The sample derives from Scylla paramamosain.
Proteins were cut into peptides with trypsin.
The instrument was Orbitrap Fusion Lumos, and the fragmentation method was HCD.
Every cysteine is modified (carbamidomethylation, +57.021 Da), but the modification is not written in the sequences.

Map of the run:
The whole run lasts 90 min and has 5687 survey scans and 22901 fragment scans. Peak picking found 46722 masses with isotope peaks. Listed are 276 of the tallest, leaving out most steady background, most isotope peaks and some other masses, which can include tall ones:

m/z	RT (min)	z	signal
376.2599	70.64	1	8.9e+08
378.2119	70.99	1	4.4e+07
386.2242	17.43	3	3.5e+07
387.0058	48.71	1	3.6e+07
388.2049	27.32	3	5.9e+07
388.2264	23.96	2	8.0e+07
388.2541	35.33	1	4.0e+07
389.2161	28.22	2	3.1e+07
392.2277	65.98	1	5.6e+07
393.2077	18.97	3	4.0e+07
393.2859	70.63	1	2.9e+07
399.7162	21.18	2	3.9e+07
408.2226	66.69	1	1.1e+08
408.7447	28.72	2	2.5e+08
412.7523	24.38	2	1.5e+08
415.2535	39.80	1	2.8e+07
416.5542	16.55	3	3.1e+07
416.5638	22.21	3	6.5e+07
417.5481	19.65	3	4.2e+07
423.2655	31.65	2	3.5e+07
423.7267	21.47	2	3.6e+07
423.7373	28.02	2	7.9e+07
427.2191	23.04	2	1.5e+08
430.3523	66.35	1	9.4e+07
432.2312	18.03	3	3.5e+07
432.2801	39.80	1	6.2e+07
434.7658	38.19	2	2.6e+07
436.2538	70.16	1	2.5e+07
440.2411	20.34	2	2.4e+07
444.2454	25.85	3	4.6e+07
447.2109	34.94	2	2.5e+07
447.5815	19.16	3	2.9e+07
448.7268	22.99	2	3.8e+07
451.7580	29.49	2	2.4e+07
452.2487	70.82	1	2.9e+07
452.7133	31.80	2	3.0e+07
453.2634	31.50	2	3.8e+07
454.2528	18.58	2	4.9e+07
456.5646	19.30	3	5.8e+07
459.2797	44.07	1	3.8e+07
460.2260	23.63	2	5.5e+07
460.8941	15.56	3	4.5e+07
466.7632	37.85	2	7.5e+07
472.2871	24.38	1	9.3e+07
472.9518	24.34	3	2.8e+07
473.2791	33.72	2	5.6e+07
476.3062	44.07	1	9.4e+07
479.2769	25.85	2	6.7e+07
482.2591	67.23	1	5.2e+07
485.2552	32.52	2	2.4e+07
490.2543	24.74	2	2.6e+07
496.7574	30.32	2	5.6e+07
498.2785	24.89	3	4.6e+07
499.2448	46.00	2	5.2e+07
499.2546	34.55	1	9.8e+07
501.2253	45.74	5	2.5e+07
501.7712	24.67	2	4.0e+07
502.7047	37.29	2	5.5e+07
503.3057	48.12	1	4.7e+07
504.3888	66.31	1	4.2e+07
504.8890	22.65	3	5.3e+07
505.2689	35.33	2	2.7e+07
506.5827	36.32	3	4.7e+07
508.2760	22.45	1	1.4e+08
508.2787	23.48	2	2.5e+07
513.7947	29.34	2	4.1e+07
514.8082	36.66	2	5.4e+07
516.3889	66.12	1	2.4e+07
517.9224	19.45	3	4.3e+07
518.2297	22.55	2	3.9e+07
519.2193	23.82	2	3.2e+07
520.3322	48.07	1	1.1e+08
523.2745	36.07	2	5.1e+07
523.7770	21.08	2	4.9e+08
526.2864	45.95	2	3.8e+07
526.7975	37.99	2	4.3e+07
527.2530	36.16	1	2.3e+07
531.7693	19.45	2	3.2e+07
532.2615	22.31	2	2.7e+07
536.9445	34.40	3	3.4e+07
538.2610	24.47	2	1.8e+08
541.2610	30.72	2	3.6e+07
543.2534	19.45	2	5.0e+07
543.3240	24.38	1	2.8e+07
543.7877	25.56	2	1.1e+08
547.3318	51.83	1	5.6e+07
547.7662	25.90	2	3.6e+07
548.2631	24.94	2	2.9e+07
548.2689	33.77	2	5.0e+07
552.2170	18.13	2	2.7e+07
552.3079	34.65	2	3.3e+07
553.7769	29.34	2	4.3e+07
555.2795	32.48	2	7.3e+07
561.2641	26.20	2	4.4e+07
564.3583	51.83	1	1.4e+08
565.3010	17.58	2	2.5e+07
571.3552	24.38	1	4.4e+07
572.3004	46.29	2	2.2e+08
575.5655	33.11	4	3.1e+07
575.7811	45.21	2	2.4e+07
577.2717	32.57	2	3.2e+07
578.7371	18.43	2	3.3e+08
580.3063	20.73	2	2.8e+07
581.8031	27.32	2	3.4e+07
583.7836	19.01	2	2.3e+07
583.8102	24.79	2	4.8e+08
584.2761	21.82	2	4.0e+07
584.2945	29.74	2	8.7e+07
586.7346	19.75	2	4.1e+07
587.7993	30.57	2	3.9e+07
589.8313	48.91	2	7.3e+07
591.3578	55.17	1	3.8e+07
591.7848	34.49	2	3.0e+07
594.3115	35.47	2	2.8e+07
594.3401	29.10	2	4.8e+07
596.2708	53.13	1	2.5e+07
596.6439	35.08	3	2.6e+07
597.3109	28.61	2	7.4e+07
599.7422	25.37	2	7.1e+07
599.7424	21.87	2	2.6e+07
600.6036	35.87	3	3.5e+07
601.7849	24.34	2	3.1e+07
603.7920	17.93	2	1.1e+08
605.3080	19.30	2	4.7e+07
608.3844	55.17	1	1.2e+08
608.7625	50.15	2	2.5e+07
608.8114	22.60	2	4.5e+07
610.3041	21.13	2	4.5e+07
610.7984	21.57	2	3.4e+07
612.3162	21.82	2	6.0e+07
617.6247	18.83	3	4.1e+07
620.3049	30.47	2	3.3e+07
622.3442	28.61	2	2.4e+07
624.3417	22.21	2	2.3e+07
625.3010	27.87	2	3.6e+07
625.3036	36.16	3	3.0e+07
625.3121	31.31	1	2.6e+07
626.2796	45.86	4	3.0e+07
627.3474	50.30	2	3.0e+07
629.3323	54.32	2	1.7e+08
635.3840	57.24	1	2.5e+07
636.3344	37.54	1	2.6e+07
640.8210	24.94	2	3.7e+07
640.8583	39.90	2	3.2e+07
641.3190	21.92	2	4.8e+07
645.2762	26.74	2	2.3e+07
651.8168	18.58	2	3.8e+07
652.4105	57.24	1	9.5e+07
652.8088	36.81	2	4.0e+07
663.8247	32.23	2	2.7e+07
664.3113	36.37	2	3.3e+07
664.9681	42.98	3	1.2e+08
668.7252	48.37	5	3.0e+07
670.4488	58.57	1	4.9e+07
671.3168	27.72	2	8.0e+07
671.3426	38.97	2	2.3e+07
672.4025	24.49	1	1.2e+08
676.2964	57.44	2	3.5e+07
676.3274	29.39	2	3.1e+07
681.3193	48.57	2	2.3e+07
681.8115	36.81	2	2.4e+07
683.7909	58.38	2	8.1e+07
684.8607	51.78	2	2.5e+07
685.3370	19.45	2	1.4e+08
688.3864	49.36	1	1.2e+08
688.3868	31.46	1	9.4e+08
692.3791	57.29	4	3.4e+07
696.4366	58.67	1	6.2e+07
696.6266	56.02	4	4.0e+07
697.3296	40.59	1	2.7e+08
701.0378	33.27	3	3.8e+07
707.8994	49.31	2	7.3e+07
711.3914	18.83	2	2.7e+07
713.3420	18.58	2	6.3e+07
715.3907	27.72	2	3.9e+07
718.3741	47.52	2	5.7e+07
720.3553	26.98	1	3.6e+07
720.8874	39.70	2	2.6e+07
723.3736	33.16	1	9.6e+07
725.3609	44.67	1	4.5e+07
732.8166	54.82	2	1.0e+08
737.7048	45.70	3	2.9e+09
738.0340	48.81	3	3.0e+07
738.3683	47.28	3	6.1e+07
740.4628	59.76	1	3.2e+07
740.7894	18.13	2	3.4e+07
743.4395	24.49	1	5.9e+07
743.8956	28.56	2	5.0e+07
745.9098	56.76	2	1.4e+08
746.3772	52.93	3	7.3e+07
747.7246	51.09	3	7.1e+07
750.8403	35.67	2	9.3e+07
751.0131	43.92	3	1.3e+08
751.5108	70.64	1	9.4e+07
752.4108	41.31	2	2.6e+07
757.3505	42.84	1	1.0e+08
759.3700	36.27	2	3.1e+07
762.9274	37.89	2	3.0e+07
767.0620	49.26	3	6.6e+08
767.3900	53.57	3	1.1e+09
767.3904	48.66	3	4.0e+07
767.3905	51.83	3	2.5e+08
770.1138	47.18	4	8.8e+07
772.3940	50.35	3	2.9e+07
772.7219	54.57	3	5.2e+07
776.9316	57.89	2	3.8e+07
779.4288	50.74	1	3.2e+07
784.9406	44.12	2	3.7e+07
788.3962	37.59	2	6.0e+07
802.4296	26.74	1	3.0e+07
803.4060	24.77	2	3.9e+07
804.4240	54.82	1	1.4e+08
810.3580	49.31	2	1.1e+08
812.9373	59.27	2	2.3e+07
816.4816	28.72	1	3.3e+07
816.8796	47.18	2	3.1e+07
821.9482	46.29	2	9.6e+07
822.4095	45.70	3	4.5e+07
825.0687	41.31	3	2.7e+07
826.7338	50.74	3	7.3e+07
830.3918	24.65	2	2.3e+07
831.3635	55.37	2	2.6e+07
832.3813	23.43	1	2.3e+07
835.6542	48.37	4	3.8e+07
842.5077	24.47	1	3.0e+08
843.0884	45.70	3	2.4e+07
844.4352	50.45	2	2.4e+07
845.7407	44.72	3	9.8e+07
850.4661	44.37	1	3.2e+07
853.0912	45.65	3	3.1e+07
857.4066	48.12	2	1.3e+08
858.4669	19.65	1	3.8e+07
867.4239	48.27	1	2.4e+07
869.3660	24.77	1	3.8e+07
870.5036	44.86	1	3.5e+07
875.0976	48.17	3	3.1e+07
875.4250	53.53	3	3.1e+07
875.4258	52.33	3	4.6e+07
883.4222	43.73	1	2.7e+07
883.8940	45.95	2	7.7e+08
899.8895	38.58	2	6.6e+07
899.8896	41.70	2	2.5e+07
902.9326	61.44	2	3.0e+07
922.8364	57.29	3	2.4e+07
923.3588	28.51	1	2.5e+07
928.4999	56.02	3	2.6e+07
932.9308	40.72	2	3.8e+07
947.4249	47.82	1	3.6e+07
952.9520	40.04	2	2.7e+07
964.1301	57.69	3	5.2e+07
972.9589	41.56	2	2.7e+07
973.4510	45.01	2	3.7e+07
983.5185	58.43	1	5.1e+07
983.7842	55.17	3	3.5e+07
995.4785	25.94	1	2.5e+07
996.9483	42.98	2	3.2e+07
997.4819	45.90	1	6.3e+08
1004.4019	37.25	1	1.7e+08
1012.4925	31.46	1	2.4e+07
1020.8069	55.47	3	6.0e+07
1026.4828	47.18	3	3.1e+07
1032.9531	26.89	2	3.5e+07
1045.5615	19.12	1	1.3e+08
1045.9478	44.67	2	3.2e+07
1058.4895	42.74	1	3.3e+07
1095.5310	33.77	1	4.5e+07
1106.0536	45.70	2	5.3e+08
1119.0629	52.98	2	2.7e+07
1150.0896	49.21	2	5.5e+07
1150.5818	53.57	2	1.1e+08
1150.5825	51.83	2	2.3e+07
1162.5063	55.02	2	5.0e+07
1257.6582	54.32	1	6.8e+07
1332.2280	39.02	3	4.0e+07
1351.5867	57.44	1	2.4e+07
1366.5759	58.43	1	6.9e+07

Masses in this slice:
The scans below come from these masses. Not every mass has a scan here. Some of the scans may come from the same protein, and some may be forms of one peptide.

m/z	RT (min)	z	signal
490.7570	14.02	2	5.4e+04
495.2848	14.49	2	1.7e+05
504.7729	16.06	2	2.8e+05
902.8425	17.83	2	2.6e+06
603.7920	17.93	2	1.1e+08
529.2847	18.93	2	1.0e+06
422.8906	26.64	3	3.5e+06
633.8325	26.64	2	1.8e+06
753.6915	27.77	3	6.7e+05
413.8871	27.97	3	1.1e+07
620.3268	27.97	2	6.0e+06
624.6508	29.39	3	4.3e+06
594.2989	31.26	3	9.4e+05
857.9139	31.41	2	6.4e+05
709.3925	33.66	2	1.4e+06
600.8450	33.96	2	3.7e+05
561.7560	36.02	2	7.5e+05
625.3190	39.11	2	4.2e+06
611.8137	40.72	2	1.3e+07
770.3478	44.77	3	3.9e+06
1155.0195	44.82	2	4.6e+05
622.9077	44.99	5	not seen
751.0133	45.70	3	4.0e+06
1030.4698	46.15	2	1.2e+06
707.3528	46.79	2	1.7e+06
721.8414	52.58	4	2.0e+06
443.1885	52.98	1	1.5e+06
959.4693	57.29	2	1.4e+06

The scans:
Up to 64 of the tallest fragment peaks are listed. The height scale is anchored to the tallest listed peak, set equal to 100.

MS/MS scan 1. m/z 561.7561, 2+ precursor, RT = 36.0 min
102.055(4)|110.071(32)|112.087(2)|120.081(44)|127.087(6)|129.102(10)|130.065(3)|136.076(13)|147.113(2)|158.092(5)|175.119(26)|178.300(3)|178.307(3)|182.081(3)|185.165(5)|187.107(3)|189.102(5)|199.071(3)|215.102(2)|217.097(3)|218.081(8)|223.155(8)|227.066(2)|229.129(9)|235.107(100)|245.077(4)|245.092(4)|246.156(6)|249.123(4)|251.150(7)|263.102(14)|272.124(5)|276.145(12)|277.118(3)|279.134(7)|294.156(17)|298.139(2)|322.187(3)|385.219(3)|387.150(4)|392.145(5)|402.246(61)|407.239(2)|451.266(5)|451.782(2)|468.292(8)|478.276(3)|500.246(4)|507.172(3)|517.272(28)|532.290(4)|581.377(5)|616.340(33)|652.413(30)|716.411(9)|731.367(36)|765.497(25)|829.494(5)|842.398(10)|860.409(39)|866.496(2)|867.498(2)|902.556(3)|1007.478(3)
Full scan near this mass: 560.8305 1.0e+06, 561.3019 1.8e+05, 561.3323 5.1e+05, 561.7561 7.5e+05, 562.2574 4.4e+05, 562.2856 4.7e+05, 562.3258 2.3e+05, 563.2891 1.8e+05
Assigned peaks: {"y1": 175.119, "y2": 246.156, "y4": 402.246, "y5": 517.272, "y6": 616.340, "y7": 731.367, "y8": 860.409, "y9": 1007.478, "b2": 263.102, "b3": 392.145, "b4": 507.172, "y1-NH3": 158.092, "y2-NH3": 229.129, "y4-NH3": 385.219, "y5-NH3": 500.246, "y8-H2O": 842.398, "b2-H2O": 245.092, "a2": 235.107, "internal DV-CO": 187.107, "internal DV": 215.102, "internal ED-H2O": 227.066, "internal ED": 245.077, "internal FE-CO": 249.123, "internal VDG": 272.124, "internal FE": 277.118, "internal DVDG": 387.150, "E immonium": 102.055, "R-NH3 immonium": 112.087, "F immonium": 120.081}
First choice: N[Deamidated]FEDVDGVAR (almost certain, 99%)
Source protein: Hemocyanin subunit 1 (A0A0U1ZVT9)

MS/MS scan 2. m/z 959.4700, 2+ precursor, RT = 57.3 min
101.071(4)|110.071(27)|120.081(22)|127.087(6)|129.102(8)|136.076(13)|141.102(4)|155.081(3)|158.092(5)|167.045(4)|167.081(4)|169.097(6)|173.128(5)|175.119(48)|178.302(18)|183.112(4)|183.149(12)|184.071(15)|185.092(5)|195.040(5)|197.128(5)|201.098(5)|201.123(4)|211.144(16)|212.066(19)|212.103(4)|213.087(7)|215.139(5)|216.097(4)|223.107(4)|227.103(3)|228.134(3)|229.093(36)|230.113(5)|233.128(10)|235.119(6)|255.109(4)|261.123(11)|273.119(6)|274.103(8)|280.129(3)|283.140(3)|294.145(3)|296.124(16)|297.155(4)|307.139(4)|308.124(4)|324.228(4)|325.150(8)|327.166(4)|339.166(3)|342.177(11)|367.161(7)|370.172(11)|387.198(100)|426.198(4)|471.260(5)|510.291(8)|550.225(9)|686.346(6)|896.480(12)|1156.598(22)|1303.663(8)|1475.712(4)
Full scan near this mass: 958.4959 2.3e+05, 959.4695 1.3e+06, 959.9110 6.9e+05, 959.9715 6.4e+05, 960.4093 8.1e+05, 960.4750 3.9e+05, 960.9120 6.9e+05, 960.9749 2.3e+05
Assigned peaks: {"y1": 175.119, "y3": 387.198, "y6": 686.346, "y8": 896.480, "y10": 1156.598, "y11": 1303.663, "y13": 1475.712, "b2": 229.093, "b3": 342.177, "y1-NH3": 158.092, "y2-NH3": 273.119, "y3-NH3": 370.172, "b2-NH3": 212.066, "b3-NH3": 325.150, "b4-NH3": 426.198, "a2": 201.098, "internal PI-CO": 183.149, "internal DP-CO": 185.092, "internal LT-H2O": 197.128, "internal PI": 211.144, "internal DP": 213.087, "internal LT": 215.139, "internal NL": 228.134, "internal PY-CO": 233.128, "internal PY": 261.123, "internal TGD": 274.103, "internal PII": 324.228, "internal PYPI": 471.260, "internal PIIAD": 510.291, "F immonium": 120.081, "Y immonium": 136.076}
First choice: NNLTGDFPYPIIADPDR (almost certain, 99%)
Source protein: 1-Cys peroxiredoxin (PRX6, B7U470)

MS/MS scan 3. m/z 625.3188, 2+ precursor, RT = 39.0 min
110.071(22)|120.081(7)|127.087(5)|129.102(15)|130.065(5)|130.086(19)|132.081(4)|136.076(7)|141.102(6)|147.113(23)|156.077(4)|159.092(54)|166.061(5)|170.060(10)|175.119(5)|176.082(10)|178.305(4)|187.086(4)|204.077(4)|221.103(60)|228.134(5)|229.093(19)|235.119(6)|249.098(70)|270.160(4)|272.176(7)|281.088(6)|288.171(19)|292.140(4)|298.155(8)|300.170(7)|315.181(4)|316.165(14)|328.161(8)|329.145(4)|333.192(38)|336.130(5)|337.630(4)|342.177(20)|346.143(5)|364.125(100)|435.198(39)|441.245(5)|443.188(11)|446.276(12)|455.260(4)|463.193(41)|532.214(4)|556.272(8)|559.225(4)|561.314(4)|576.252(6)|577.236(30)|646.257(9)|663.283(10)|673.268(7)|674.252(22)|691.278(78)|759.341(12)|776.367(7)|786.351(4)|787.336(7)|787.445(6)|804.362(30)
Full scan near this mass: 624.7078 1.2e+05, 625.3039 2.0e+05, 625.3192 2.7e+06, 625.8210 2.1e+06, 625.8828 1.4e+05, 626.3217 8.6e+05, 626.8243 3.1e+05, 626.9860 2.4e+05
Assigned peaks: {"y1": 147.113, "y2": 333.192, "y3": 446.276, "y6": 787.445, "b2": 249.098, "b3": 364.125, "b4": 463.193, "b5": 577.236, "b6": 691.278, "b6²⁺": 346.143, "b7": 804.362, "y1-H2O": 129.102, "y1-NH3": 130.086, "y2-H2O": 315.181, "y2-NH3": 316.165, "b5-H2O": 559.225, "b6-H2O": 673.268, "b6-NH3": 674.252, "b6-NH3²⁺": 337.630, "b7-H2O": 786.351, "b7-NH3": 787.336, "a2": 221.103, "a3": 336.130, "a4": 435.198, "a6": 663.283, "a7": 776.367, "internal NI": 228.134, "internal NN": 229.093, "internal LW-CO": 272.176, "internal LW": 300.170, "internal VNN": 328.161, "internal DVN": 329.145, "internal NNI": 342.177, "internal VNNI": 441.245, "internal DVNN": 443.188, "internal NNIL": 455.260, "H immonium": 110.071, "W immonium": 159.092}
First choice: [Gln->pyro-Glu]-QHDVNNILWK (almost certain, 99%)
Source protein: a variant or close relative of Hemocyanin subunit 1 (A0A0U1ZVT9)

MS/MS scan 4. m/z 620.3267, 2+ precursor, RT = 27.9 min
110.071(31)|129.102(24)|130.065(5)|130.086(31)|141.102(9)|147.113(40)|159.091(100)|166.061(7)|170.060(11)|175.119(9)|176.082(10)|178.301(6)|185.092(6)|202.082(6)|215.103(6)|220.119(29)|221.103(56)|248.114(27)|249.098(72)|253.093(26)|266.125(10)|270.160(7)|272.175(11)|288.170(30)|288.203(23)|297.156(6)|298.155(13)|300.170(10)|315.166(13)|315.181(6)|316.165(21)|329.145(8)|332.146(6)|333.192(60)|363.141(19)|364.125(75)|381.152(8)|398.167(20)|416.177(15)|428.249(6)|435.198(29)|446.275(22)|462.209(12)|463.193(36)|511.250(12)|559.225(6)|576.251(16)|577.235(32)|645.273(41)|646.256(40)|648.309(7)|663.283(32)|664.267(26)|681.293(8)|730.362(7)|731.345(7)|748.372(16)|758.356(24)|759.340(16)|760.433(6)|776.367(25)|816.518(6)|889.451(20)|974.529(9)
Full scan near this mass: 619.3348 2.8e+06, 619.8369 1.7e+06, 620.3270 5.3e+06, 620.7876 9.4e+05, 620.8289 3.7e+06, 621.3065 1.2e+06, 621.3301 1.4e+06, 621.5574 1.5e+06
Assigned peaks: {"y1": 147.113, "y2": 333.192, "y3": 446.275, "y6": 760.433, "y8": 974.529, "b2": 266.125, "b3": 381.152, "b6": 681.293, "y1-H2O": 129.102, "y1-NH3": 130.086, "y2-H2O": 315.181, "y2-NH3": 316.165, "b2-H2O": 248.114, "b2-NH3": 249.098, "b3-H2O": 363.141, "b3-NH3": 364.125, "b4-H2O": 462.209, "b4-NH3": 463.193, "b5-H2O": 576.251, "b5-NH3": 577.235, "b6-H2O": 663.283, "b6-NH3": 664.267, "b6-H2O²⁺": 332.146, "b7-H2O": 776.367, "b8-H2O": 889.451, "internal NS": 202.082, "internal DV": 215.103, "internal HD": 253.093, "internal LW-CO": 272.175, "internal NSI-H2O": 297.156, "internal LW": 300.170, "internal NSI": 315.166, "internal DVN": 329.145, "internal DVNS": 416.177, "internal NSIL": 428.249, "H immonium": 110.071, "W immonium": 159.091}
First choice: QHDVNSILWK (almost certain, 99%)
Source protein: Hemocyanin subunit 1 (A0A0U1ZVT9)

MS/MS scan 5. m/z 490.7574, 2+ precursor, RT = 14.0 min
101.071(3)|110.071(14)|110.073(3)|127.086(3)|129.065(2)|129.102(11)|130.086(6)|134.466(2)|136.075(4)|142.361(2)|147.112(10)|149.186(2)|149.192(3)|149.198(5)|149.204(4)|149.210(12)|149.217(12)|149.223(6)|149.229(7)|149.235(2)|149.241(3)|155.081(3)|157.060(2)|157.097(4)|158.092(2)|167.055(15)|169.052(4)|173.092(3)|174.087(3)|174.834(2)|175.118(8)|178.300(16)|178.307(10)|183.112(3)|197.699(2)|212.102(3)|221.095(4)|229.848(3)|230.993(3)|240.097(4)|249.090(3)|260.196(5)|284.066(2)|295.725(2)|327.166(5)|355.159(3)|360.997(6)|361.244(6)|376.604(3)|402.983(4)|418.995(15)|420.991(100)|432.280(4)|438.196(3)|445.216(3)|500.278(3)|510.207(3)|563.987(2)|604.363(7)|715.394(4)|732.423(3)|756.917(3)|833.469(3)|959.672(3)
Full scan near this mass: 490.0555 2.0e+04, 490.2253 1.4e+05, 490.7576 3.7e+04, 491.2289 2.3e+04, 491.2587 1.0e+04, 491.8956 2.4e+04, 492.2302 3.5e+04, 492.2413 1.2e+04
Assigned peaks: {"y1": 147.112, "y2": 260.196, "y3": 361.244, "y4": 432.280, "y6": 604.363, "y7": 732.423, "y8": 833.469, "b2": 249.090, "y1-H2O": 129.102, "y1-NH3": 130.086, "y7-NH3": 715.394, "a2": 221.095, "Q immonium": 101.071}
First choice: M[Oxidation]TQTAATIK (highly likely, 90%)
Source protein: a variant or close relative of Hemocyanin subunit 1 (A0A0U1ZVT9)

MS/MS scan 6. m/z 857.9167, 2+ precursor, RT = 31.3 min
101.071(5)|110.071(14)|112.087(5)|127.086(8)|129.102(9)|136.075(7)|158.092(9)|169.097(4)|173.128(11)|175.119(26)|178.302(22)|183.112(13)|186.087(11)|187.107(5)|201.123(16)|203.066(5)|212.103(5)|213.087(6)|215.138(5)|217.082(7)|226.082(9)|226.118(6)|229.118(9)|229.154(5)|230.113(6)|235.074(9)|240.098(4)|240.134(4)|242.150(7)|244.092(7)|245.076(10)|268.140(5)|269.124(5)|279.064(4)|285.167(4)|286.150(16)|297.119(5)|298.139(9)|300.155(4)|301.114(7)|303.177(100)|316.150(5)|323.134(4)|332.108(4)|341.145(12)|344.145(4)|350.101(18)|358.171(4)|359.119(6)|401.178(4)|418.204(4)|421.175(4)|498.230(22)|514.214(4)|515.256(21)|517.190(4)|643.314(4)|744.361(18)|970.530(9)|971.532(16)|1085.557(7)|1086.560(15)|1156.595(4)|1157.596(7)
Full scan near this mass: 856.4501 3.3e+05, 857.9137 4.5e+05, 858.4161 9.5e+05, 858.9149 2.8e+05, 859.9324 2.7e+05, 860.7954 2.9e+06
Assigned peaks: {"y1": 175.119, "y2": 303.177, "y3": 418.204, "y4": 515.256, "y5": 643.314, "y6": 744.361, "y8": 970.530, "y9": 1085.557, "y10": 1156.595, "b2": 201.123, "b3": 316.150, "y1-NH3": 158.092, "y2-H2O": 285.167, "y2-NH3": 286.150, "y3-NH3": 401.178, "y4-NH3": 498.230, "b2-H2O": 183.112, "b3-H2O": 298.139, "a2": 173.128, "internal NA": 186.087, "internal SD": 203.066, "internal TQ-H2O": 212.103, "internal PD": 213.087, "internal IT": 215.138, "internal DE-CO": 217.082, "internal EN-H2O": 226.082, "internal QP": 226.118, "internal DL": 229.118, "internal TQ": 230.113, "internal EN": 244.092, "internal DE": 245.076, "internal ADL": 300.155, "internal NAD": 301.114, "internal SDE": 332.108, "internal QPD": 341.145, "internal DEN": 359.119, "Q immonium": 101.071, "R-NH3 immonium": 112.087}
First choice: LSDENADLITQPDQR (almost certain, 99%)
Source protein: Tr-type G domain-containing protein (O3P69_015347, A0AAW0T569)

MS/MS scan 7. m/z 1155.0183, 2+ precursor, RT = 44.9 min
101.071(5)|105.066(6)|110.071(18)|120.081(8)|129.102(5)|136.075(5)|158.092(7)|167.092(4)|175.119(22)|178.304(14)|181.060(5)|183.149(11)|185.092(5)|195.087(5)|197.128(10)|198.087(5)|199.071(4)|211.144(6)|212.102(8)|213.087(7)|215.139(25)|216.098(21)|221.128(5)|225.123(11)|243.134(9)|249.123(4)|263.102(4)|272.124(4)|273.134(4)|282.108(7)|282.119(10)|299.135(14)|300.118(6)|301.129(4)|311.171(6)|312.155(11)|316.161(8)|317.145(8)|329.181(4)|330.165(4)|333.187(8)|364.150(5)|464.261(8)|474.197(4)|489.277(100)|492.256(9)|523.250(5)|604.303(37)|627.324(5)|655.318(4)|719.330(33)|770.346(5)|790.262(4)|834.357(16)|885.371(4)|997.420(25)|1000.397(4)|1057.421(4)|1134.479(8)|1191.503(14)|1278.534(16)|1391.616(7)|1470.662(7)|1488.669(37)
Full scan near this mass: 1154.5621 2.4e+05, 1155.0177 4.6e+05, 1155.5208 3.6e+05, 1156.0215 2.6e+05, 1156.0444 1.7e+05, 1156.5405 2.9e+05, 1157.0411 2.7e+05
Assigned peaks: {"y1": 175.119, "y3": 333.187, "y5": 489.277, "y6": 604.303, "y7": 719.330, "y8": 834.357, "y9": 997.420, "y10": 1134.479, "y11": 1191.503, "y12": 1278.534, "y13": 1391.616, "y14": 1488.669, "b2": 243.134, "b3": 330.165, "y1-NH3": 158.092, "y3-NH3": 316.161, "y14-H2O": 1470.662, "b2-H2O": 225.123, "b3-H2O": 312.155, "a2": 215.139, "internal GH-CO": 167.092, "internal PL-CO": 183.149, "internal DP-CO": 185.092, "internal GH": 195.087, "internal SQ-H2O": 198.087, "internal PL": 211.144, "internal DP": 213.087, "internal SQ": 216.098, "internal TF-CO": 221.128, "internal TF": 249.123, "internal FD": 263.102, "internal DGV": 272.124, "internal HY-CO": 273.134, "internal SGH": 282.119, "internal SQT-H2O": 299.135, "internal HY": 301.129, "internal LSQ-H2O": 311.171, "internal SQT": 317.145, "internal LSQ": 329.181, "internal TFD": 364.150, "internal PLSGH": 492.256, "internal PLSGHY": 655.318, "Q immonium": 101.071, "H immonium": 110.071, "F immonium": 120.081, "Y immonium": 136.075}
First choice: ELSQTFDPLSGHYDDDGVSAR (almost certain, 99%)
Source protein: a variant or close relative of Hemocyanin subunit 1 (A0A0U1ZVT9)

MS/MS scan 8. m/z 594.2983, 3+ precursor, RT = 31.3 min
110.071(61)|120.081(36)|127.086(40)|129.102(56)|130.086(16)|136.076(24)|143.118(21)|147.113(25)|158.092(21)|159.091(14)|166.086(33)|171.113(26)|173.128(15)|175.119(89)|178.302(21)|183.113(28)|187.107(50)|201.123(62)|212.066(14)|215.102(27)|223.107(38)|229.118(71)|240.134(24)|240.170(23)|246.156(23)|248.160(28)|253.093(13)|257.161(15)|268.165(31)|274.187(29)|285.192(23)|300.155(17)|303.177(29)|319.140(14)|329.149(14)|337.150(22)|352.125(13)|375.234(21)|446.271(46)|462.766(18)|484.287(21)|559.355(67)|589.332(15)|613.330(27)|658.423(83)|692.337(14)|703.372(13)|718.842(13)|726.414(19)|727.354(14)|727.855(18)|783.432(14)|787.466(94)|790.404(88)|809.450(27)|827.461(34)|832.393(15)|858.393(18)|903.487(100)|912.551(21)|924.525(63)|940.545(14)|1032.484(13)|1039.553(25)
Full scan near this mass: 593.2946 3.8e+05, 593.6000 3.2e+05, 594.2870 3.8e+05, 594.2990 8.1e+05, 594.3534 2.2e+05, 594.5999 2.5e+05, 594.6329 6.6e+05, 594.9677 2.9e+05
Assigned peaks: {"y1": 175.119, "y2": 274.187, "y3": 375.234, "y4": 446.271, "y5": 559.355, "y6": 658.423, "y7": 787.466, "y8": 924.525, "y8²⁺": 462.766, "y9": 1039.553, "y13²⁺": 727.354, "b2": 229.118, "y1-NH3": 158.092, "y2-NH3": 257.161, "y13-NH3²⁺": 718.842, "a2": 201.123, "H immonium": 110.071, "y13²⁺ M+1": 727.855}
First choice: IDVAN[Deamidated]NNDHEVLATVR (about even, 45%) or IDVANN[Deamidated]NDHEVLATVR (less likely, 25%) or IDVANNN[Deamidated]DHEVLATVR (less likely, 25%)
Source protein: a variant or close relative of Hemocyanin subunit 1 (A0A0U1ZVT9)

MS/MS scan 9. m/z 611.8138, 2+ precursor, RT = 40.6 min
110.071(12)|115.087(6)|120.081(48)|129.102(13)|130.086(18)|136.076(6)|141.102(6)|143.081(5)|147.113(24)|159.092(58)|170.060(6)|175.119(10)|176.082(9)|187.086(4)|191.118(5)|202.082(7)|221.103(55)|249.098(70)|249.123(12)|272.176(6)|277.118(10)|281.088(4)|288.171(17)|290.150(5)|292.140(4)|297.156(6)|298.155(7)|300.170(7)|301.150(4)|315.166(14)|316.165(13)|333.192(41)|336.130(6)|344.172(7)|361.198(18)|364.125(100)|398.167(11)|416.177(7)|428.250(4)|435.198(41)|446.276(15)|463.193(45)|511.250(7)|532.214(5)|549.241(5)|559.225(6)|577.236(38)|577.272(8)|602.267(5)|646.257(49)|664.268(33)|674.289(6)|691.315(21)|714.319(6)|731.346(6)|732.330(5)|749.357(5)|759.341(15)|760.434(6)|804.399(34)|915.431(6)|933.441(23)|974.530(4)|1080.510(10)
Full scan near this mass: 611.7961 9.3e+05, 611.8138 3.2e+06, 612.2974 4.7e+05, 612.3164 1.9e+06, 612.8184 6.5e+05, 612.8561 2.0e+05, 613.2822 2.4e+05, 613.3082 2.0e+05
Compared with scan 4, this peptide measures about 17.03 Da lighter. The peaks in common include that scan's y1, y2, y3, y6 and y8. Moved by the same mass: scan 4's b2 to 249.098, b3 to 364.125, b6 to 664.268.
Assigned peaks: {"y1": 147.113, "y2": 333.192, "y3": 446.276, "y6": 760.434, "y8": 974.530, "b2": 249.098, "b3": 364.125, "b4": 463.193, "b5": 577.236, "b6": 664.268, "y1-H2O": 129.102, "y1-NH3": 130.086, "y2-NH3": 316.165, "b5-H2O": 559.225, "b6-H2O": 646.257, "b7-H2O": 759.341, "a2": 221.103, "a3": 336.130, "a4": 435.198, "a5": 549.241, "internal NS": 202.082, "internal LW-CO": 272.176, "internal NSI-H2O": 297.156, "internal LW": 300.170, "internal VNS": 301.150, "internal NSI": 315.166, "internal DVNS": 416.177, "internal NSIL": 428.250, "H immonium": 110.071, "W immonium": 159.092}
First choice: [Gln->pyro-Glu]-QHDVNSILWK (almost certain, 99%)
Source protein: Hemocyanin subunit 1 (A0A0U1ZVT9)
Probable co-eluting peptide: AAFELNSEWR, charge 2, m/z 611.80; its peaks: b2 143.081, y1 175.119, b3 290.150, y2 361.198, y4 577.272, y5 691.315, y6 804.399, y7 933.441, y8 1080.510

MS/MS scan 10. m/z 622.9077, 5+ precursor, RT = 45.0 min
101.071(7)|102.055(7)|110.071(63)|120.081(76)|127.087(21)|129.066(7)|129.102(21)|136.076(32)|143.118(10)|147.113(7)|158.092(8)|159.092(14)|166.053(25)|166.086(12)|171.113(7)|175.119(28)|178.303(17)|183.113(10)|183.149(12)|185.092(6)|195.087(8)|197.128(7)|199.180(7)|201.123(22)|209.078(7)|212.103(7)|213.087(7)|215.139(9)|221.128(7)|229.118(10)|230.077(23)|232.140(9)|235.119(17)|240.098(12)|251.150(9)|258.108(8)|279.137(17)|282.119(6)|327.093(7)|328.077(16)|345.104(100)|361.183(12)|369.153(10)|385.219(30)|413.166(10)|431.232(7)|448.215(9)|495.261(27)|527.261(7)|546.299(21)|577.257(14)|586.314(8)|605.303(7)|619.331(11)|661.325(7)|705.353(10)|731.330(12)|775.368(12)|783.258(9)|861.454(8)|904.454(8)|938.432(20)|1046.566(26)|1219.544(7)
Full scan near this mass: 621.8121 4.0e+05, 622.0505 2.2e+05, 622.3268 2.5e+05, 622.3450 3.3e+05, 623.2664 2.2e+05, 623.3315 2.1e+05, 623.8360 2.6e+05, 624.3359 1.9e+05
Assigned peaks: {"y1": 175.119, "y6": 546.299, "y7": 661.325, "y8": 775.368, "y9": 938.432, "y12": 1219.544, "b3": 385.219, "b5": 619.331, "b7": 861.454, "b7²⁺": 431.232, "b8²⁺": 495.261, "y1-NH3": 158.092, "b2-NH3²⁺": 127.087, "b10-H2O²⁺": 586.314, "internal DGG": 230.077, "internal SGH": 282.119, "internal PHLEQ": 605.303, "Q immonium": 101.071, "E immonium": 102.055, "H immonium": 110.071, "F immonium": 120.081, "Y immonium": 136.076}
First choice: IRDPHLEQLSQTFDPLSGHYNDGGVSAR selected as M+1 (highly likely, 90%)
Source protein: a variant or close relative of Hemocyanin subunit 1 (A0A0U1ZVT9)

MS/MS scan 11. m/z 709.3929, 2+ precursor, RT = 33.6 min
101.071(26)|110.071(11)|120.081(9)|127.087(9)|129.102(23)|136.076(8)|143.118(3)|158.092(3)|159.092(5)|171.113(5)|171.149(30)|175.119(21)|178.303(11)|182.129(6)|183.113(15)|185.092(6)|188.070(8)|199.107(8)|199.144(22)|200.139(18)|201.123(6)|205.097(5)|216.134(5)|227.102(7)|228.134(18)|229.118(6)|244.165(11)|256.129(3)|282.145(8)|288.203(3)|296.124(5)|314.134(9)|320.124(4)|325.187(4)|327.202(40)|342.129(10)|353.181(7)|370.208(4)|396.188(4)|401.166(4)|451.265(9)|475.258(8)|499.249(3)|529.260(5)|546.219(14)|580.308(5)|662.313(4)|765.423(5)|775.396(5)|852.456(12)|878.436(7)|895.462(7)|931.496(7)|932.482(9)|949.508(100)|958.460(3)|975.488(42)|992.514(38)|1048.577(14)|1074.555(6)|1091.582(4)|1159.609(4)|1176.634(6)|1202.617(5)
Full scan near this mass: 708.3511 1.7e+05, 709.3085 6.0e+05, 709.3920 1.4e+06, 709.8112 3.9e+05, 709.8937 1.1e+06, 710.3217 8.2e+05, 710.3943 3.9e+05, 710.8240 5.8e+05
Assigned peaks: {"y1": 175.119, "y2": 288.203, "y3": 451.265, "y4": 580.308, "y6": 765.423, "y7": 852.456, "y8": 949.508, "y8²⁺": 475.258, "y9": 1048.577, "y10": 1176.634, "b3": 370.208, "y1-NH3": 158.092, "y8-H2O": 931.496, "y8-NH3": 932.482, "y10-NH3": 1159.609, "b3-NH3": 353.181, "internal QVP": 325.187, "internal VQV": 327.202, "internal PSGKE": 499.249, "internal PSGKEY": 662.313, "Q immonium": 101.071, "Y immonium": 136.076}
First choice: [Carbamyl]-VVQVPSGKEYIR (less likely, 30%)
Source protein: 1-Cys peroxiredoxin (PRX6, B7U470), if the peptide is right

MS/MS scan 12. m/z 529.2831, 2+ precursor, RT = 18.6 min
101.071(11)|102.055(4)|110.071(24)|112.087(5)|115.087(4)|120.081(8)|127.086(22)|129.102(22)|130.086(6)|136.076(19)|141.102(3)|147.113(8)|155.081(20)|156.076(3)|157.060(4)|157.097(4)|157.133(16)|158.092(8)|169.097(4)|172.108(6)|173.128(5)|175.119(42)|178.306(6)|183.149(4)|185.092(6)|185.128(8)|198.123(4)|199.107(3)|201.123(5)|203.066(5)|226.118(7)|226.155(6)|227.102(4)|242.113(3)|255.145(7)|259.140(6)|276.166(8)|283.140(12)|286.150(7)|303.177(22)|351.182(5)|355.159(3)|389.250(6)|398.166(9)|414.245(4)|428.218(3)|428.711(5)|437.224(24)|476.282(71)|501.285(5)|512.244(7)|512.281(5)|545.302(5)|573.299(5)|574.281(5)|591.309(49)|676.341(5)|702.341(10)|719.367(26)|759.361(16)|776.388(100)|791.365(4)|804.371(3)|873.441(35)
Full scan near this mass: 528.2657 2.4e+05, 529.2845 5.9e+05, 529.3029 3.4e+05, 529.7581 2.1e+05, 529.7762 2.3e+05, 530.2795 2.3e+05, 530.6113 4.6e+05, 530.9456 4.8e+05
Assigned peaks: {"y1": 175.119, "y2": 276.166, "y3": 389.250, "y4": 476.282, "y5": 591.309, "y6": 719.367, "y7": 776.388, "y8": 873.441, "y8²⁺": 437.224, "b2": 185.128, "y1-NH3": 158.092, "y2-NH3": 259.140, "y5-H2O": 573.299, "y5-NH3": 574.281, "y6-NH3": 702.341, "y6-H2O²⁺": 351.182, "y7-NH3": 759.361, "y8-H2O²⁺": 428.218, "y8-NH3²⁺": 428.711, "a2": 157.133, "internal PG-CO": 127.086, "internal AP-CO": 141.102, "internal PG": 155.081, "internal AP": 169.097, "internal SI-CO": 173.128, "internal SI": 201.123, "internal N[Deamidated]S": 203.066, "internal APG": 226.118, "internal PGQ": 283.140, "internal PGQN[Deamidated]": 398.166, "Q immonium": 101.071, "R-NH3 immonium": 112.087}
First choice: LAPGQN[Deamidated]SITR (almost certain, 99%)
Source protein: a variant or close relative of Hemocyanin subunit 1 (A0A0U1ZVT9)

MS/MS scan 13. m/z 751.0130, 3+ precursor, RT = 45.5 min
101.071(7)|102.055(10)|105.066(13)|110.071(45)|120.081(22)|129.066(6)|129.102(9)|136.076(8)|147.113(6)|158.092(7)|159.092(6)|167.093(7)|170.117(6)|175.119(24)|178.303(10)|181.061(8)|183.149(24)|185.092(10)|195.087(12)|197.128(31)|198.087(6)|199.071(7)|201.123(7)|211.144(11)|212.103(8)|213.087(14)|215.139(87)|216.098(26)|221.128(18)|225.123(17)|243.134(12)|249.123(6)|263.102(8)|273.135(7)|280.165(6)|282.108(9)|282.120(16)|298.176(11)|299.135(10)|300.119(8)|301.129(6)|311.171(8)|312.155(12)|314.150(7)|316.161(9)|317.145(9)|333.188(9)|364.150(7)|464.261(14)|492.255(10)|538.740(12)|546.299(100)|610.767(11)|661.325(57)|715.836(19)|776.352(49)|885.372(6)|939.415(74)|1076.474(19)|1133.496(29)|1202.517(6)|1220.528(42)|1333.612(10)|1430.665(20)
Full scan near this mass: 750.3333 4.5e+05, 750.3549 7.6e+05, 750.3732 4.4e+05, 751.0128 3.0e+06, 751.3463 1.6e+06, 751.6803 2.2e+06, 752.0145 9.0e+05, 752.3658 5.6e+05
Assigned peaks: {"y1": 175.119, "y3": 333.188, "y6": 546.299, "y7": 661.325, "y8": 776.352, "y9": 939.415, "y10": 1076.474, "y10²⁺": 538.740, "y11": 1133.496, "y12": 1220.528, "y12²⁺": 610.767, "y13": 1333.612, "y14": 1430.665, "y14²⁺": 715.836, "b2": 243.134, "y1-NH3": 158.092, "y3-NH3": 316.161, "y12-H2O": 1202.517, "b2-H2O": 225.123, "b3-H2O": 312.155, "a1": 102.055, "a2": 215.139, "internal GH-CO": 167.093, "internal PL-CO": 183.149, "internal DP-CO": 185.092, "internal GH": 195.087, "internal SQ-H2O": 198.087, "internal LS": 201.123, "internal PL": 211.144, "internal DP": 213.087, "internal SQ": 216.098, "internal TF-CO": 221.128, "internal TF": 249.123, "internal FD": 263.102, "internal HY-CO": 273.135, "internal PLS-H2O": 280.165, "internal SGH": 282.120, "internal PLS": 298.176, "internal SQT-H2O": 299.135, "internal HY": 301.129, "internal SQT": 317.145, "internal TFD": 364.150, "internal PLSGH": 492.255, "Q immonium": 101.071, "H immonium": 110.071, "F immonium": 120.081, "Y immonium": 136.076}
First choice: ELSQTFDPLSGHYDDGGVSAR (almost certain, 99%)
Source protein: Hemocyanin subunit 1 (A0A0U1ZVT9)

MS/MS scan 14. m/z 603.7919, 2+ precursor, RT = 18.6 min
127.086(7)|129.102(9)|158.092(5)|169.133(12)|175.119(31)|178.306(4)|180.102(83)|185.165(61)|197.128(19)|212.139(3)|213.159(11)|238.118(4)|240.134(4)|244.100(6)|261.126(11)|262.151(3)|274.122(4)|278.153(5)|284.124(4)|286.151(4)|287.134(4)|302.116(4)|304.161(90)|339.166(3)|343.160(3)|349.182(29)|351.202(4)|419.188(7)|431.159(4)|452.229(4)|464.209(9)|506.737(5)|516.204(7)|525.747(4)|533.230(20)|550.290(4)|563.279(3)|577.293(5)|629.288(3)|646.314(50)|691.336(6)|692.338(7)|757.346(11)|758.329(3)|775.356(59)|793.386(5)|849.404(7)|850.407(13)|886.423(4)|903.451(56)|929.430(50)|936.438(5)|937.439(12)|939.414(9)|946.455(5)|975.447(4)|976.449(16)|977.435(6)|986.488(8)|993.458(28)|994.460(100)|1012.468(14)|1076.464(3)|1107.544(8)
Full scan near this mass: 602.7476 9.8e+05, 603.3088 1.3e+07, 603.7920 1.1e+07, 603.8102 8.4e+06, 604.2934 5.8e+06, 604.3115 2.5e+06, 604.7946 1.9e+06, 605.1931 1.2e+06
Assigned peaks: {"y1": 175.119, "y2": 304.161, "y3": 419.188, "y4": 533.230, "y5": 646.314, "y6": 775.356, "y7": 903.451, "y7²⁺": 452.229, "y8²⁺": 525.747, "y1-NH3": 158.092, "y2-H2O": 286.151, "y2-NH3": 287.134, "y4-NH3": 516.204, "y5-NH3": 629.288, "y6-H2O": 757.346, "y6-NH3": 758.329, "y7-NH3": 886.423, "y8-CH4SO": 986.488, "b2-CH4SO": 240.134, "a1": 129.102, "internal LND": 343.160}
First choice: [Carbamyl]-LM[Oxidation]KELNDER (about even, 60%) or LM[Oxidation]K[Carbamyl]ELNDER (less likely, 30%)
Source protein: Hemocyanin subunit 1 (A0A0U1ZVT9)

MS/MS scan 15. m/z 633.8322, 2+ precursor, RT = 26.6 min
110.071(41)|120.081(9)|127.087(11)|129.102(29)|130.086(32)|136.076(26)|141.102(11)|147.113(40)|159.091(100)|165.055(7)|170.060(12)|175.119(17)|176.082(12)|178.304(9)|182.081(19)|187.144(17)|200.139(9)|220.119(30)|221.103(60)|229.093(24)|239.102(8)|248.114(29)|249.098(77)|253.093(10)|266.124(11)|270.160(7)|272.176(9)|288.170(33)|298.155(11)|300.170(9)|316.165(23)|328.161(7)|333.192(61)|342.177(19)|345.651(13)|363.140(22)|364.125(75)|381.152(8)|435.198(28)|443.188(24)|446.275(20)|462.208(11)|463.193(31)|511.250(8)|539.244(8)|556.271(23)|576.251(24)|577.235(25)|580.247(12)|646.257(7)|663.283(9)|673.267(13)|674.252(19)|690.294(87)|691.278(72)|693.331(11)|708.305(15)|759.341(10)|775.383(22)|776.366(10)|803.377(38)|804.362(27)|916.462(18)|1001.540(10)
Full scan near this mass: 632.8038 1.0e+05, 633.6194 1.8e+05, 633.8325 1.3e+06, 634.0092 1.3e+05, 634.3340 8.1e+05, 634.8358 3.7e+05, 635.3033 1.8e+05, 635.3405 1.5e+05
Relative to scan 3, this peptide measures about 17.03 Da heavier. Shared peaks include scan 3's y1, y2 and y3. Moved by the same mass: that scan's b2 to 266.124, b3 to 381.152, b6 to 708.305.
Assigned peaks: {"y1": 147.113, "y2": 333.192, "y3": 446.275, "y8": 1001.540, "b2": 266.124, "b3": 381.152, "b6": 708.305, "y1-H2O": 129.102, "y1-NH3": 130.086, "y2-NH3": 316.165, "b2-H2O": 248.114, "b2-NH3": 249.098, "b3-H2O": 363.140, "b3-NH3": 364.125, "b4-H2O": 462.208, "b4-NH3": 463.193, "b5-H2O": 576.251, "b5-NH3": 577.235, "b6-H2O": 690.294, "b6-NH3": 691.278, "b6-H2O²⁺": 345.651, "b7-H2O": 803.377, "b7-NH3": 804.362, "b8-H2O": 916.462, "internal NN": 229.093, "internal HD": 253.093, "internal LW-CO": 272.176, "internal LW": 300.170, "internal VNN": 328.161, "internal NNI": 342.177, "internal DVNN": 443.188, "H immonium": 110.071, "W immonium": 159.091}
First choice: QHDVNNILWK (almost certain, 99%)
Source protein: a variant or close relative of Hemocyanin subunit 1 (A0A0U1ZVT9)

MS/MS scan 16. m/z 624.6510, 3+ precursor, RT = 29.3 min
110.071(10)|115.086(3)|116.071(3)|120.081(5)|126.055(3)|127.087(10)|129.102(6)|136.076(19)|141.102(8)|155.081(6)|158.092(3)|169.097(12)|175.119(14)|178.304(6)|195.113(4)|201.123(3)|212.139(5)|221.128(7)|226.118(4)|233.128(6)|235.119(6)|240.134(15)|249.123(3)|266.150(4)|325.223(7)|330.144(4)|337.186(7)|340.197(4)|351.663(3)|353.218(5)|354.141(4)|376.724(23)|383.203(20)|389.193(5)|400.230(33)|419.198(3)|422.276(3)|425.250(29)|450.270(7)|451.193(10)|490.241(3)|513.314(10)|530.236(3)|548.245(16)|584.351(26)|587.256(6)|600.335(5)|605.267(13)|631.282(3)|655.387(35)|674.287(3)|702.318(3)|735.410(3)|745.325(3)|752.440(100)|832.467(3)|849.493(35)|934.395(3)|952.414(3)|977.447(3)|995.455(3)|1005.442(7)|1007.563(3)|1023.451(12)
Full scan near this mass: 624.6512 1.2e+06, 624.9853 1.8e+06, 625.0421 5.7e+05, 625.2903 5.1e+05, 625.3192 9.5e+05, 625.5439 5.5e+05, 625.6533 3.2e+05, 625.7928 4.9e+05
Assigned peaks: {"y1": 175.119, "y4": 400.230, "y5": 513.314, "y6": 584.351, "y7": 655.387, "y8": 752.440, "y8²⁺": 376.724, "y9": 849.493, "y9²⁺": 425.250, "y11": 1007.563, "b2": 155.081, "b4": 389.193, "b5": 490.241, "b6": 605.267, "b7": 702.318, "b7²⁺": 351.663, "b9": 952.414, "b10": 1023.451, "y1-NH3": 158.092, "y4-NH3": 383.203, "y8-NH3": 735.410, "y9-NH3": 832.467, "b6-H2O": 587.256, "b10-H2O": 1005.442, "a2": 127.087, "a10": 995.455, "internal AP-CO": 141.102, "internal AP": 169.097, "internal PP": 195.113, "internal PGA": 226.118, "internal PH": 235.119, "internal PAA": 240.134, "internal APP": 266.150, "internal APPA": 337.186, "internal PAAL": 353.218, "internal HTD": 354.141, "internal PPAAL": 450.270, "internal PHTD": 451.193, "internal PPHTD": 548.245, "H immonium": 110.071, "Y immonium": 136.076}
First choice: GPPHTDPYSAPPAALPGAR (more likely than not, 75%)

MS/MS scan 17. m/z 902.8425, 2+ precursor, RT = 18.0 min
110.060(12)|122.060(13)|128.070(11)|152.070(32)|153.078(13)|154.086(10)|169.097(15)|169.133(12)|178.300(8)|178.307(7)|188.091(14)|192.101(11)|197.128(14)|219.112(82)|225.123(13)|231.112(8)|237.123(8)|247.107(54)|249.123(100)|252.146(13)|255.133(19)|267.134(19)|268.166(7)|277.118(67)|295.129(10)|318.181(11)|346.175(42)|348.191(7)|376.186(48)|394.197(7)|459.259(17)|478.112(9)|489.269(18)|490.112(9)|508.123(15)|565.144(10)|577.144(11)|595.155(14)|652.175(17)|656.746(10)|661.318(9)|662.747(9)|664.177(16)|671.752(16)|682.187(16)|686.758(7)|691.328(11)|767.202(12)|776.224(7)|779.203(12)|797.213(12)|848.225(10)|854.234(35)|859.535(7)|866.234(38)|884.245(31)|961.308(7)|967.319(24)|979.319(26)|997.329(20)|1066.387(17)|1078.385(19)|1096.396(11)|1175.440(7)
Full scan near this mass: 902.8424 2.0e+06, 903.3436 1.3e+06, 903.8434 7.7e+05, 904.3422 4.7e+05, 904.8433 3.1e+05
Assigned peaks: no assignments
First choice: no confident match

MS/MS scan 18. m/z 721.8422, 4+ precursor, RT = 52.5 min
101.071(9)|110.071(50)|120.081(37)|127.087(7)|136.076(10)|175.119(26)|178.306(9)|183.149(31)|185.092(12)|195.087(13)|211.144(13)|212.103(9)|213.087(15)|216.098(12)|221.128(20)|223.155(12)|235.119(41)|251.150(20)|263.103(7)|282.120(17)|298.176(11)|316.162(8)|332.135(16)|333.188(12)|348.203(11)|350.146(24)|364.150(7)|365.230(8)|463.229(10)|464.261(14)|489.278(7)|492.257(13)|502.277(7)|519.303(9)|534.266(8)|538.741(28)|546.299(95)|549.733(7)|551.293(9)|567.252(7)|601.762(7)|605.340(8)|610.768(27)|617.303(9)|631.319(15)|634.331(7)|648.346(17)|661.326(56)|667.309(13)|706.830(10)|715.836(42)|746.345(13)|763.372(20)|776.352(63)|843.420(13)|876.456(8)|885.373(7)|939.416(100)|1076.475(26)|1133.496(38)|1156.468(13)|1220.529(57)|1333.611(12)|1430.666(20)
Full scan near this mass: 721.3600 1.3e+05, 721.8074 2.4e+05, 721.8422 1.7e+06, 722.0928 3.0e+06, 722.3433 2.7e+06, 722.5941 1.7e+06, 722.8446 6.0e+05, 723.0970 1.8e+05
Assigned peaks: no assignments
First choice: no peptide assigned

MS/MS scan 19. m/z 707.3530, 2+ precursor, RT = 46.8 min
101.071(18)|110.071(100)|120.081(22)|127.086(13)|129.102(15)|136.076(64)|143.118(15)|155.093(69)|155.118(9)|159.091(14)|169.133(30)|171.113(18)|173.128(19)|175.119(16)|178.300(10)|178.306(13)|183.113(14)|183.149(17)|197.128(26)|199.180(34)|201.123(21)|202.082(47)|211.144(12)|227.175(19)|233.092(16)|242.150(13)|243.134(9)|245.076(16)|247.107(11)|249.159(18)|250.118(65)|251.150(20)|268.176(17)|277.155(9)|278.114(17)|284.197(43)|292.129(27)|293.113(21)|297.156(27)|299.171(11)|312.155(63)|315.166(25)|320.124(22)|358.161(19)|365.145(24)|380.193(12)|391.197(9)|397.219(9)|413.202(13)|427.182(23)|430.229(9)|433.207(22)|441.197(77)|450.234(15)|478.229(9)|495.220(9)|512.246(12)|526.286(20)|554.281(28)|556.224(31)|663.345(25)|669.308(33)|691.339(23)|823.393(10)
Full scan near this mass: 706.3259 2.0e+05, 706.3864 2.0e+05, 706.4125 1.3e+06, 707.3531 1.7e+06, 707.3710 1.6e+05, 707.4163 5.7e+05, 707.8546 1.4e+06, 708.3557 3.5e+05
Assigned peaks: {"y4": 512.246, "y7": 823.393, "b2": 201.123, "b3": 315.166, "b4": 478.229, "y2-H2O": 251.150, "y3-H2O": 380.193, "y4-NH3": 495.220, "y6-NH3": 691.339, "b2-H2O": 183.113, "b3-H2O": 297.156, "a2": 173.128, "a4": 450.234, "internal DPV": 312.155, "internal SNY": 365.145, "internal NYL": 391.197, "H immonium": 110.071, "Y immonium": 136.076}
First choice: LSNYLDPVNELH (more likely than not, 75%)
Source protein: Hemocyanin subunit 1 (A0A0U1ZVT9), if the peptide is right

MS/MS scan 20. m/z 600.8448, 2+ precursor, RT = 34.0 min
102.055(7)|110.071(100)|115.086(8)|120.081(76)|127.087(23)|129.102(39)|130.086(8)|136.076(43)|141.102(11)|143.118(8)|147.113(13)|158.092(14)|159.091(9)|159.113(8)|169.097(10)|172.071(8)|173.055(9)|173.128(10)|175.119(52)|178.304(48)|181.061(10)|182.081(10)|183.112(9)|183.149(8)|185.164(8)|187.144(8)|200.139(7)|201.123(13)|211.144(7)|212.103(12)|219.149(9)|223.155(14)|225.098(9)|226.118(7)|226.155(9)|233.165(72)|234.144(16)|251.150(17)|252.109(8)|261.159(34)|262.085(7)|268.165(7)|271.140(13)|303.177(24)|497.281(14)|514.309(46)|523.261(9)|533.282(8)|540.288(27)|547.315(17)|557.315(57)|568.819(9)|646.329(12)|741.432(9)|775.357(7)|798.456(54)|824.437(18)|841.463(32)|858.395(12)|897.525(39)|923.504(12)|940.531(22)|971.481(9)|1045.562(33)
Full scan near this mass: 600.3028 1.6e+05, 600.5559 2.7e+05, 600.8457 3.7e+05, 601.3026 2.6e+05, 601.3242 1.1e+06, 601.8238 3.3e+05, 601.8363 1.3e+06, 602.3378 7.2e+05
Assigned peaks: {"y1": 175.119, "y4": 557.315, "y7": 841.463, "y8": 940.531, "b2": 261.159, "b7": 741.432, "y1-NH3": 158.092, "y4-NH3": 540.288, "y7-NH3": 824.437, "y8-NH3": 923.504, "a2": 233.165, "internal VGN": 271.140, "F immonium": 120.081}
First choice: LFVGNIPK[Carbamyl]NR (highly likely, 85%)
Source protein: RRM domain-containing protein (O3P69_001046, A0AAW0UPR3)

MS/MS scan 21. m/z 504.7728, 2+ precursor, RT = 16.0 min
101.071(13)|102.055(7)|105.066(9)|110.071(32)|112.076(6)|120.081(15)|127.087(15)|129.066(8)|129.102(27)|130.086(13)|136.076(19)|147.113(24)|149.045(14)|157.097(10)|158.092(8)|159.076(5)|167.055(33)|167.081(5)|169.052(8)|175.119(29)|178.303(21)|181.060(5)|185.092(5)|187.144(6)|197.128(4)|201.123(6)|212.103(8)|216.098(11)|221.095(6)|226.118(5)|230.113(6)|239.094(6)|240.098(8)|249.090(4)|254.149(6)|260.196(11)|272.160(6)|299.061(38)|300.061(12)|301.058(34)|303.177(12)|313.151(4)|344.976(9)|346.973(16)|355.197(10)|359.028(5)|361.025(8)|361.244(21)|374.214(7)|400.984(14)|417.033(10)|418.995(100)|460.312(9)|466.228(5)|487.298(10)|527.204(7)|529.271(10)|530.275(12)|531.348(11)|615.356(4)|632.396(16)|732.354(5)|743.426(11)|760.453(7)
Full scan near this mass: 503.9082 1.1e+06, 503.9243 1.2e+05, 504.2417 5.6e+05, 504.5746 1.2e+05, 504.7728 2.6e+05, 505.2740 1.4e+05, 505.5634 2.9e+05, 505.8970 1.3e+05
Assigned peaks: {"y1": 147.113, "y2": 260.196, "y3": 361.244, "y4": 460.312, "y5": 531.348, "y6": 632.396, "y7": 760.453, "b2": 249.090, "y1-H2O": 129.102, "y1-NH3": 130.086, "y7-NH3": 743.426, "b2-CH4SO": 185.092, "b3-CH4SO": 313.151, "a2": 221.095, "Q immonium": 101.071}
First choice: M[Oxidation]TQTAVTIK (almost certain, 99%)
Source protein: Hemocyanin subunit 1 (A0A0U1ZVT9)

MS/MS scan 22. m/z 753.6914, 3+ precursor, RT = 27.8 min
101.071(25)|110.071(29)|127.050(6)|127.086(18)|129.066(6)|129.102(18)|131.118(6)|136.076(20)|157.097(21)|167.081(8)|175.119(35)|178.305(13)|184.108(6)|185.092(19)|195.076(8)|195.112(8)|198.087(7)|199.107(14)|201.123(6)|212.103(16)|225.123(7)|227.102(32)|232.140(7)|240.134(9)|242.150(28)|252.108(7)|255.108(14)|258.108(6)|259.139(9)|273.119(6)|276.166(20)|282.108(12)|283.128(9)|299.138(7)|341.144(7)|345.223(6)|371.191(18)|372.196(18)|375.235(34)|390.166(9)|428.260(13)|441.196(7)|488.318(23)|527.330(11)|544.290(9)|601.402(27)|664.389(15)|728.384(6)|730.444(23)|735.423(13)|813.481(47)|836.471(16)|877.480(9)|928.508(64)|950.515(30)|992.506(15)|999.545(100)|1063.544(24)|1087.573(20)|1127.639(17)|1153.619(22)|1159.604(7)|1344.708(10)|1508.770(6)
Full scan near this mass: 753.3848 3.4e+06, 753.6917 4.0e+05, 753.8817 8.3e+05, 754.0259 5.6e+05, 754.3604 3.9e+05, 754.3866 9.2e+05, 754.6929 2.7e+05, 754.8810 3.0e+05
Assigned peaks: {"y1": 175.119, "y2": 232.140, "y3": 345.223, "y6": 728.384, "b2": 185.092, "b3": 299.138, "y4-CH4SO": 428.260, "y5-CH4SO": 527.330, "y6-CH4SO": 664.389, "y7-CH4SO": 735.423, "y8-CH4SO": 836.471, "y9-CH4SO": 950.515, "y10-CH4SO": 1087.573, "y13-CH4SO": 1344.708, "b2-H2O": 167.081, "b3-NH3": 282.108, "a2": 157.097, "H immonium": 110.071, "Y immonium": 136.076}
First choice: SPNPEYYGSLHNTAHVM[Oxidation]LGR (more likely than not, 75%)
Source protein: Hemocyanin subunit 1 (A0A0U1ZVT9), if the peptide is right

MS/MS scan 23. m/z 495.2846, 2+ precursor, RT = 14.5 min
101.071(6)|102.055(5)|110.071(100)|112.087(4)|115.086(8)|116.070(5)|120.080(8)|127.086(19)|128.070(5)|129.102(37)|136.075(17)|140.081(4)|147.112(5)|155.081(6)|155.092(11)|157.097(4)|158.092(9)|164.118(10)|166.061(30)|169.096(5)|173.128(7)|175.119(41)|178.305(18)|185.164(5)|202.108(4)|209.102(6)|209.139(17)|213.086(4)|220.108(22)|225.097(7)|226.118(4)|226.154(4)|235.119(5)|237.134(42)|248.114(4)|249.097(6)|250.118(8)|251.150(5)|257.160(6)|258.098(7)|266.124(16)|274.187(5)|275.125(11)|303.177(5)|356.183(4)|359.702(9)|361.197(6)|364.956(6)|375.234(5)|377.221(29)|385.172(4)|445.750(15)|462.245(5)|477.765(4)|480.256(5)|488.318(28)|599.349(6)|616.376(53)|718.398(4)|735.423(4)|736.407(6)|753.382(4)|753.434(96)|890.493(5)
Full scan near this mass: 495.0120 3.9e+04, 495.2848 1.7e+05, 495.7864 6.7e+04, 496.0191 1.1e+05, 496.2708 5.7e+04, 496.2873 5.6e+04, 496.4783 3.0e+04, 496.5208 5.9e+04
Assigned peaks: {"y1": 175.119, "y2": 274.187, "y3": 375.234, "y4": 488.318, "y5": 616.376, "y6": 753.434, "y6²⁺": 377.221, "y7": 890.493, "y7²⁺": 445.750, "b2": 237.134, "y1-NH3": 158.092, "y2-NH3": 257.160, "y5-NH3": 599.349, "y6-H2O": 735.423, "y6-NH3": 736.407, "b3-H2O": 356.183, "a2": 209.139, "internal HQ": 266.124, "internal HH": 275.125, "internal HQLT": 480.256, "Q immonium": 101.071, "H immonium": 110.071, "R-NH3 immonium": 112.087}
First choice: VHHQLTVR (almost certain, 99%)
Source protein: Hemocyanin subunit 1 (A0A0U1ZVT9)

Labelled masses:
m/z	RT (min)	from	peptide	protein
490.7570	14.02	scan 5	M[Oxidation]TQTAATIK	a variant or close relative of Hemocyanin subunit 1 (A0A0U1ZVT9)
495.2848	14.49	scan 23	VHHQLTVR	Hemocyanin subunit 1 (A0A0U1ZVT9)
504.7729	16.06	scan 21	M[Oxidation]TQTAVTIK	Hemocyanin subunit 1 (A0A0U1ZVT9)
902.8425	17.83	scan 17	unlabelled	-
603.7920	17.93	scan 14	[Carbamyl]-LM[Oxidation]KELNDER (site uncertain)	Hemocyanin subunit 1 (A0A0U1ZVT9)
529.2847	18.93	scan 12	LAPGQN[Deamidated]SITR	a variant or close relative of Hemocyanin subunit 1 (A0A0U1ZVT9)
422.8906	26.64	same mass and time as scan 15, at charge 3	QHDVNNILWK	a variant or close relative of Hemocyanin subunit 1 (A0A0U1ZVT9)
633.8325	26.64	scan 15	QHDVNNILWK	a variant or close relative of Hemocyanin subunit 1 (A0A0U1ZVT9)
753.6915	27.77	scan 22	SPNPEYYGSLHNTAHVM[Oxidation]LGR (uncertain)	Hemocyanin subunit 1 (A0A0U1ZVT9), if the peptide is right
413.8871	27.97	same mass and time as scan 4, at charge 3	QHDVNSILWK	Hemocyanin subunit 1 (A0A0U1ZVT9)
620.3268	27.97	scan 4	QHDVNSILWK	Hemocyanin subunit 1 (A0A0U1ZVT9)
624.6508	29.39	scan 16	GPPHTDPYSAPPAALPGAR (uncertain)	-
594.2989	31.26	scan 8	IDVAN[Deamidated]NNDHEVLATVR (site uncertain)	a variant or close relative of Hemocyanin subunit 1 (A0A0U1ZVT9)
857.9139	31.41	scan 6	LSDENADLITQPDQR	Tr-type G domain-containing protein (A0AAW0T569)
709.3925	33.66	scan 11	[Carbamyl]-VVQVPSGKEYIR (only a guess)	PRX6, if the peptide is right
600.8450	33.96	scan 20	LFVGNIPK[Carbamyl]NR	RRM domain-containing protein (A0AAW0UPR3)
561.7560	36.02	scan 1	N[Deamidated]FEDVDGVAR	Hemocyanin subunit 1 (A0A0U1ZVT9)
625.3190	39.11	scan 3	[Gln->pyro-Glu]-QHDVNNILWK	a variant or close relative of Hemocyanin subunit 1 (A0A0U1ZVT9)
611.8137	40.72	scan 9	[Gln->pyro-Glu]-QHDVNSILWK	Hemocyanin subunit 1 (A0A0U1ZVT9)
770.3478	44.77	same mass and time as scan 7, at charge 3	ELSQTFDPLSGHYDDDGVSAR	a variant or close relative of Hemocyanin subunit 1 (A0A0U1ZVT9)
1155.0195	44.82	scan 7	ELSQTFDPLSGHYDDDGVSAR	a variant or close relative of Hemocyanin subunit 1 (A0A0U1ZVT9)
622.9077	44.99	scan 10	IRDPHLEQLSQTFDPLSGHYNDGGVSAR selected as M+1	a variant or close relative of Hemocyanin subunit 1 (A0A0U1ZVT9)
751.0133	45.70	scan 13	ELSQTFDPLSGHYDDGGVSAR	Hemocyanin subunit 1 (A0A0U1ZVT9)
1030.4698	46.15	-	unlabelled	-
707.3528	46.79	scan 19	LSNYLDPVNELH (uncertain)	Hemocyanin subunit 1 (A0A0U1ZVT9), if the peptide is right
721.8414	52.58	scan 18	unlabelled	-
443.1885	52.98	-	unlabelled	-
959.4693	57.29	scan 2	NNLTGDFPYPIIADPDR	PRX6

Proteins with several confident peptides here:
- Scans 1, 3, 4, 5, 7, 8, 9, 10, 12, 13, 14, 15, 21 and 23: 12 peptides of Hemocyanin subunit 1 (A0A0U1ZVT9) or of its close relatives. Scans 19 and 22 may belong here too.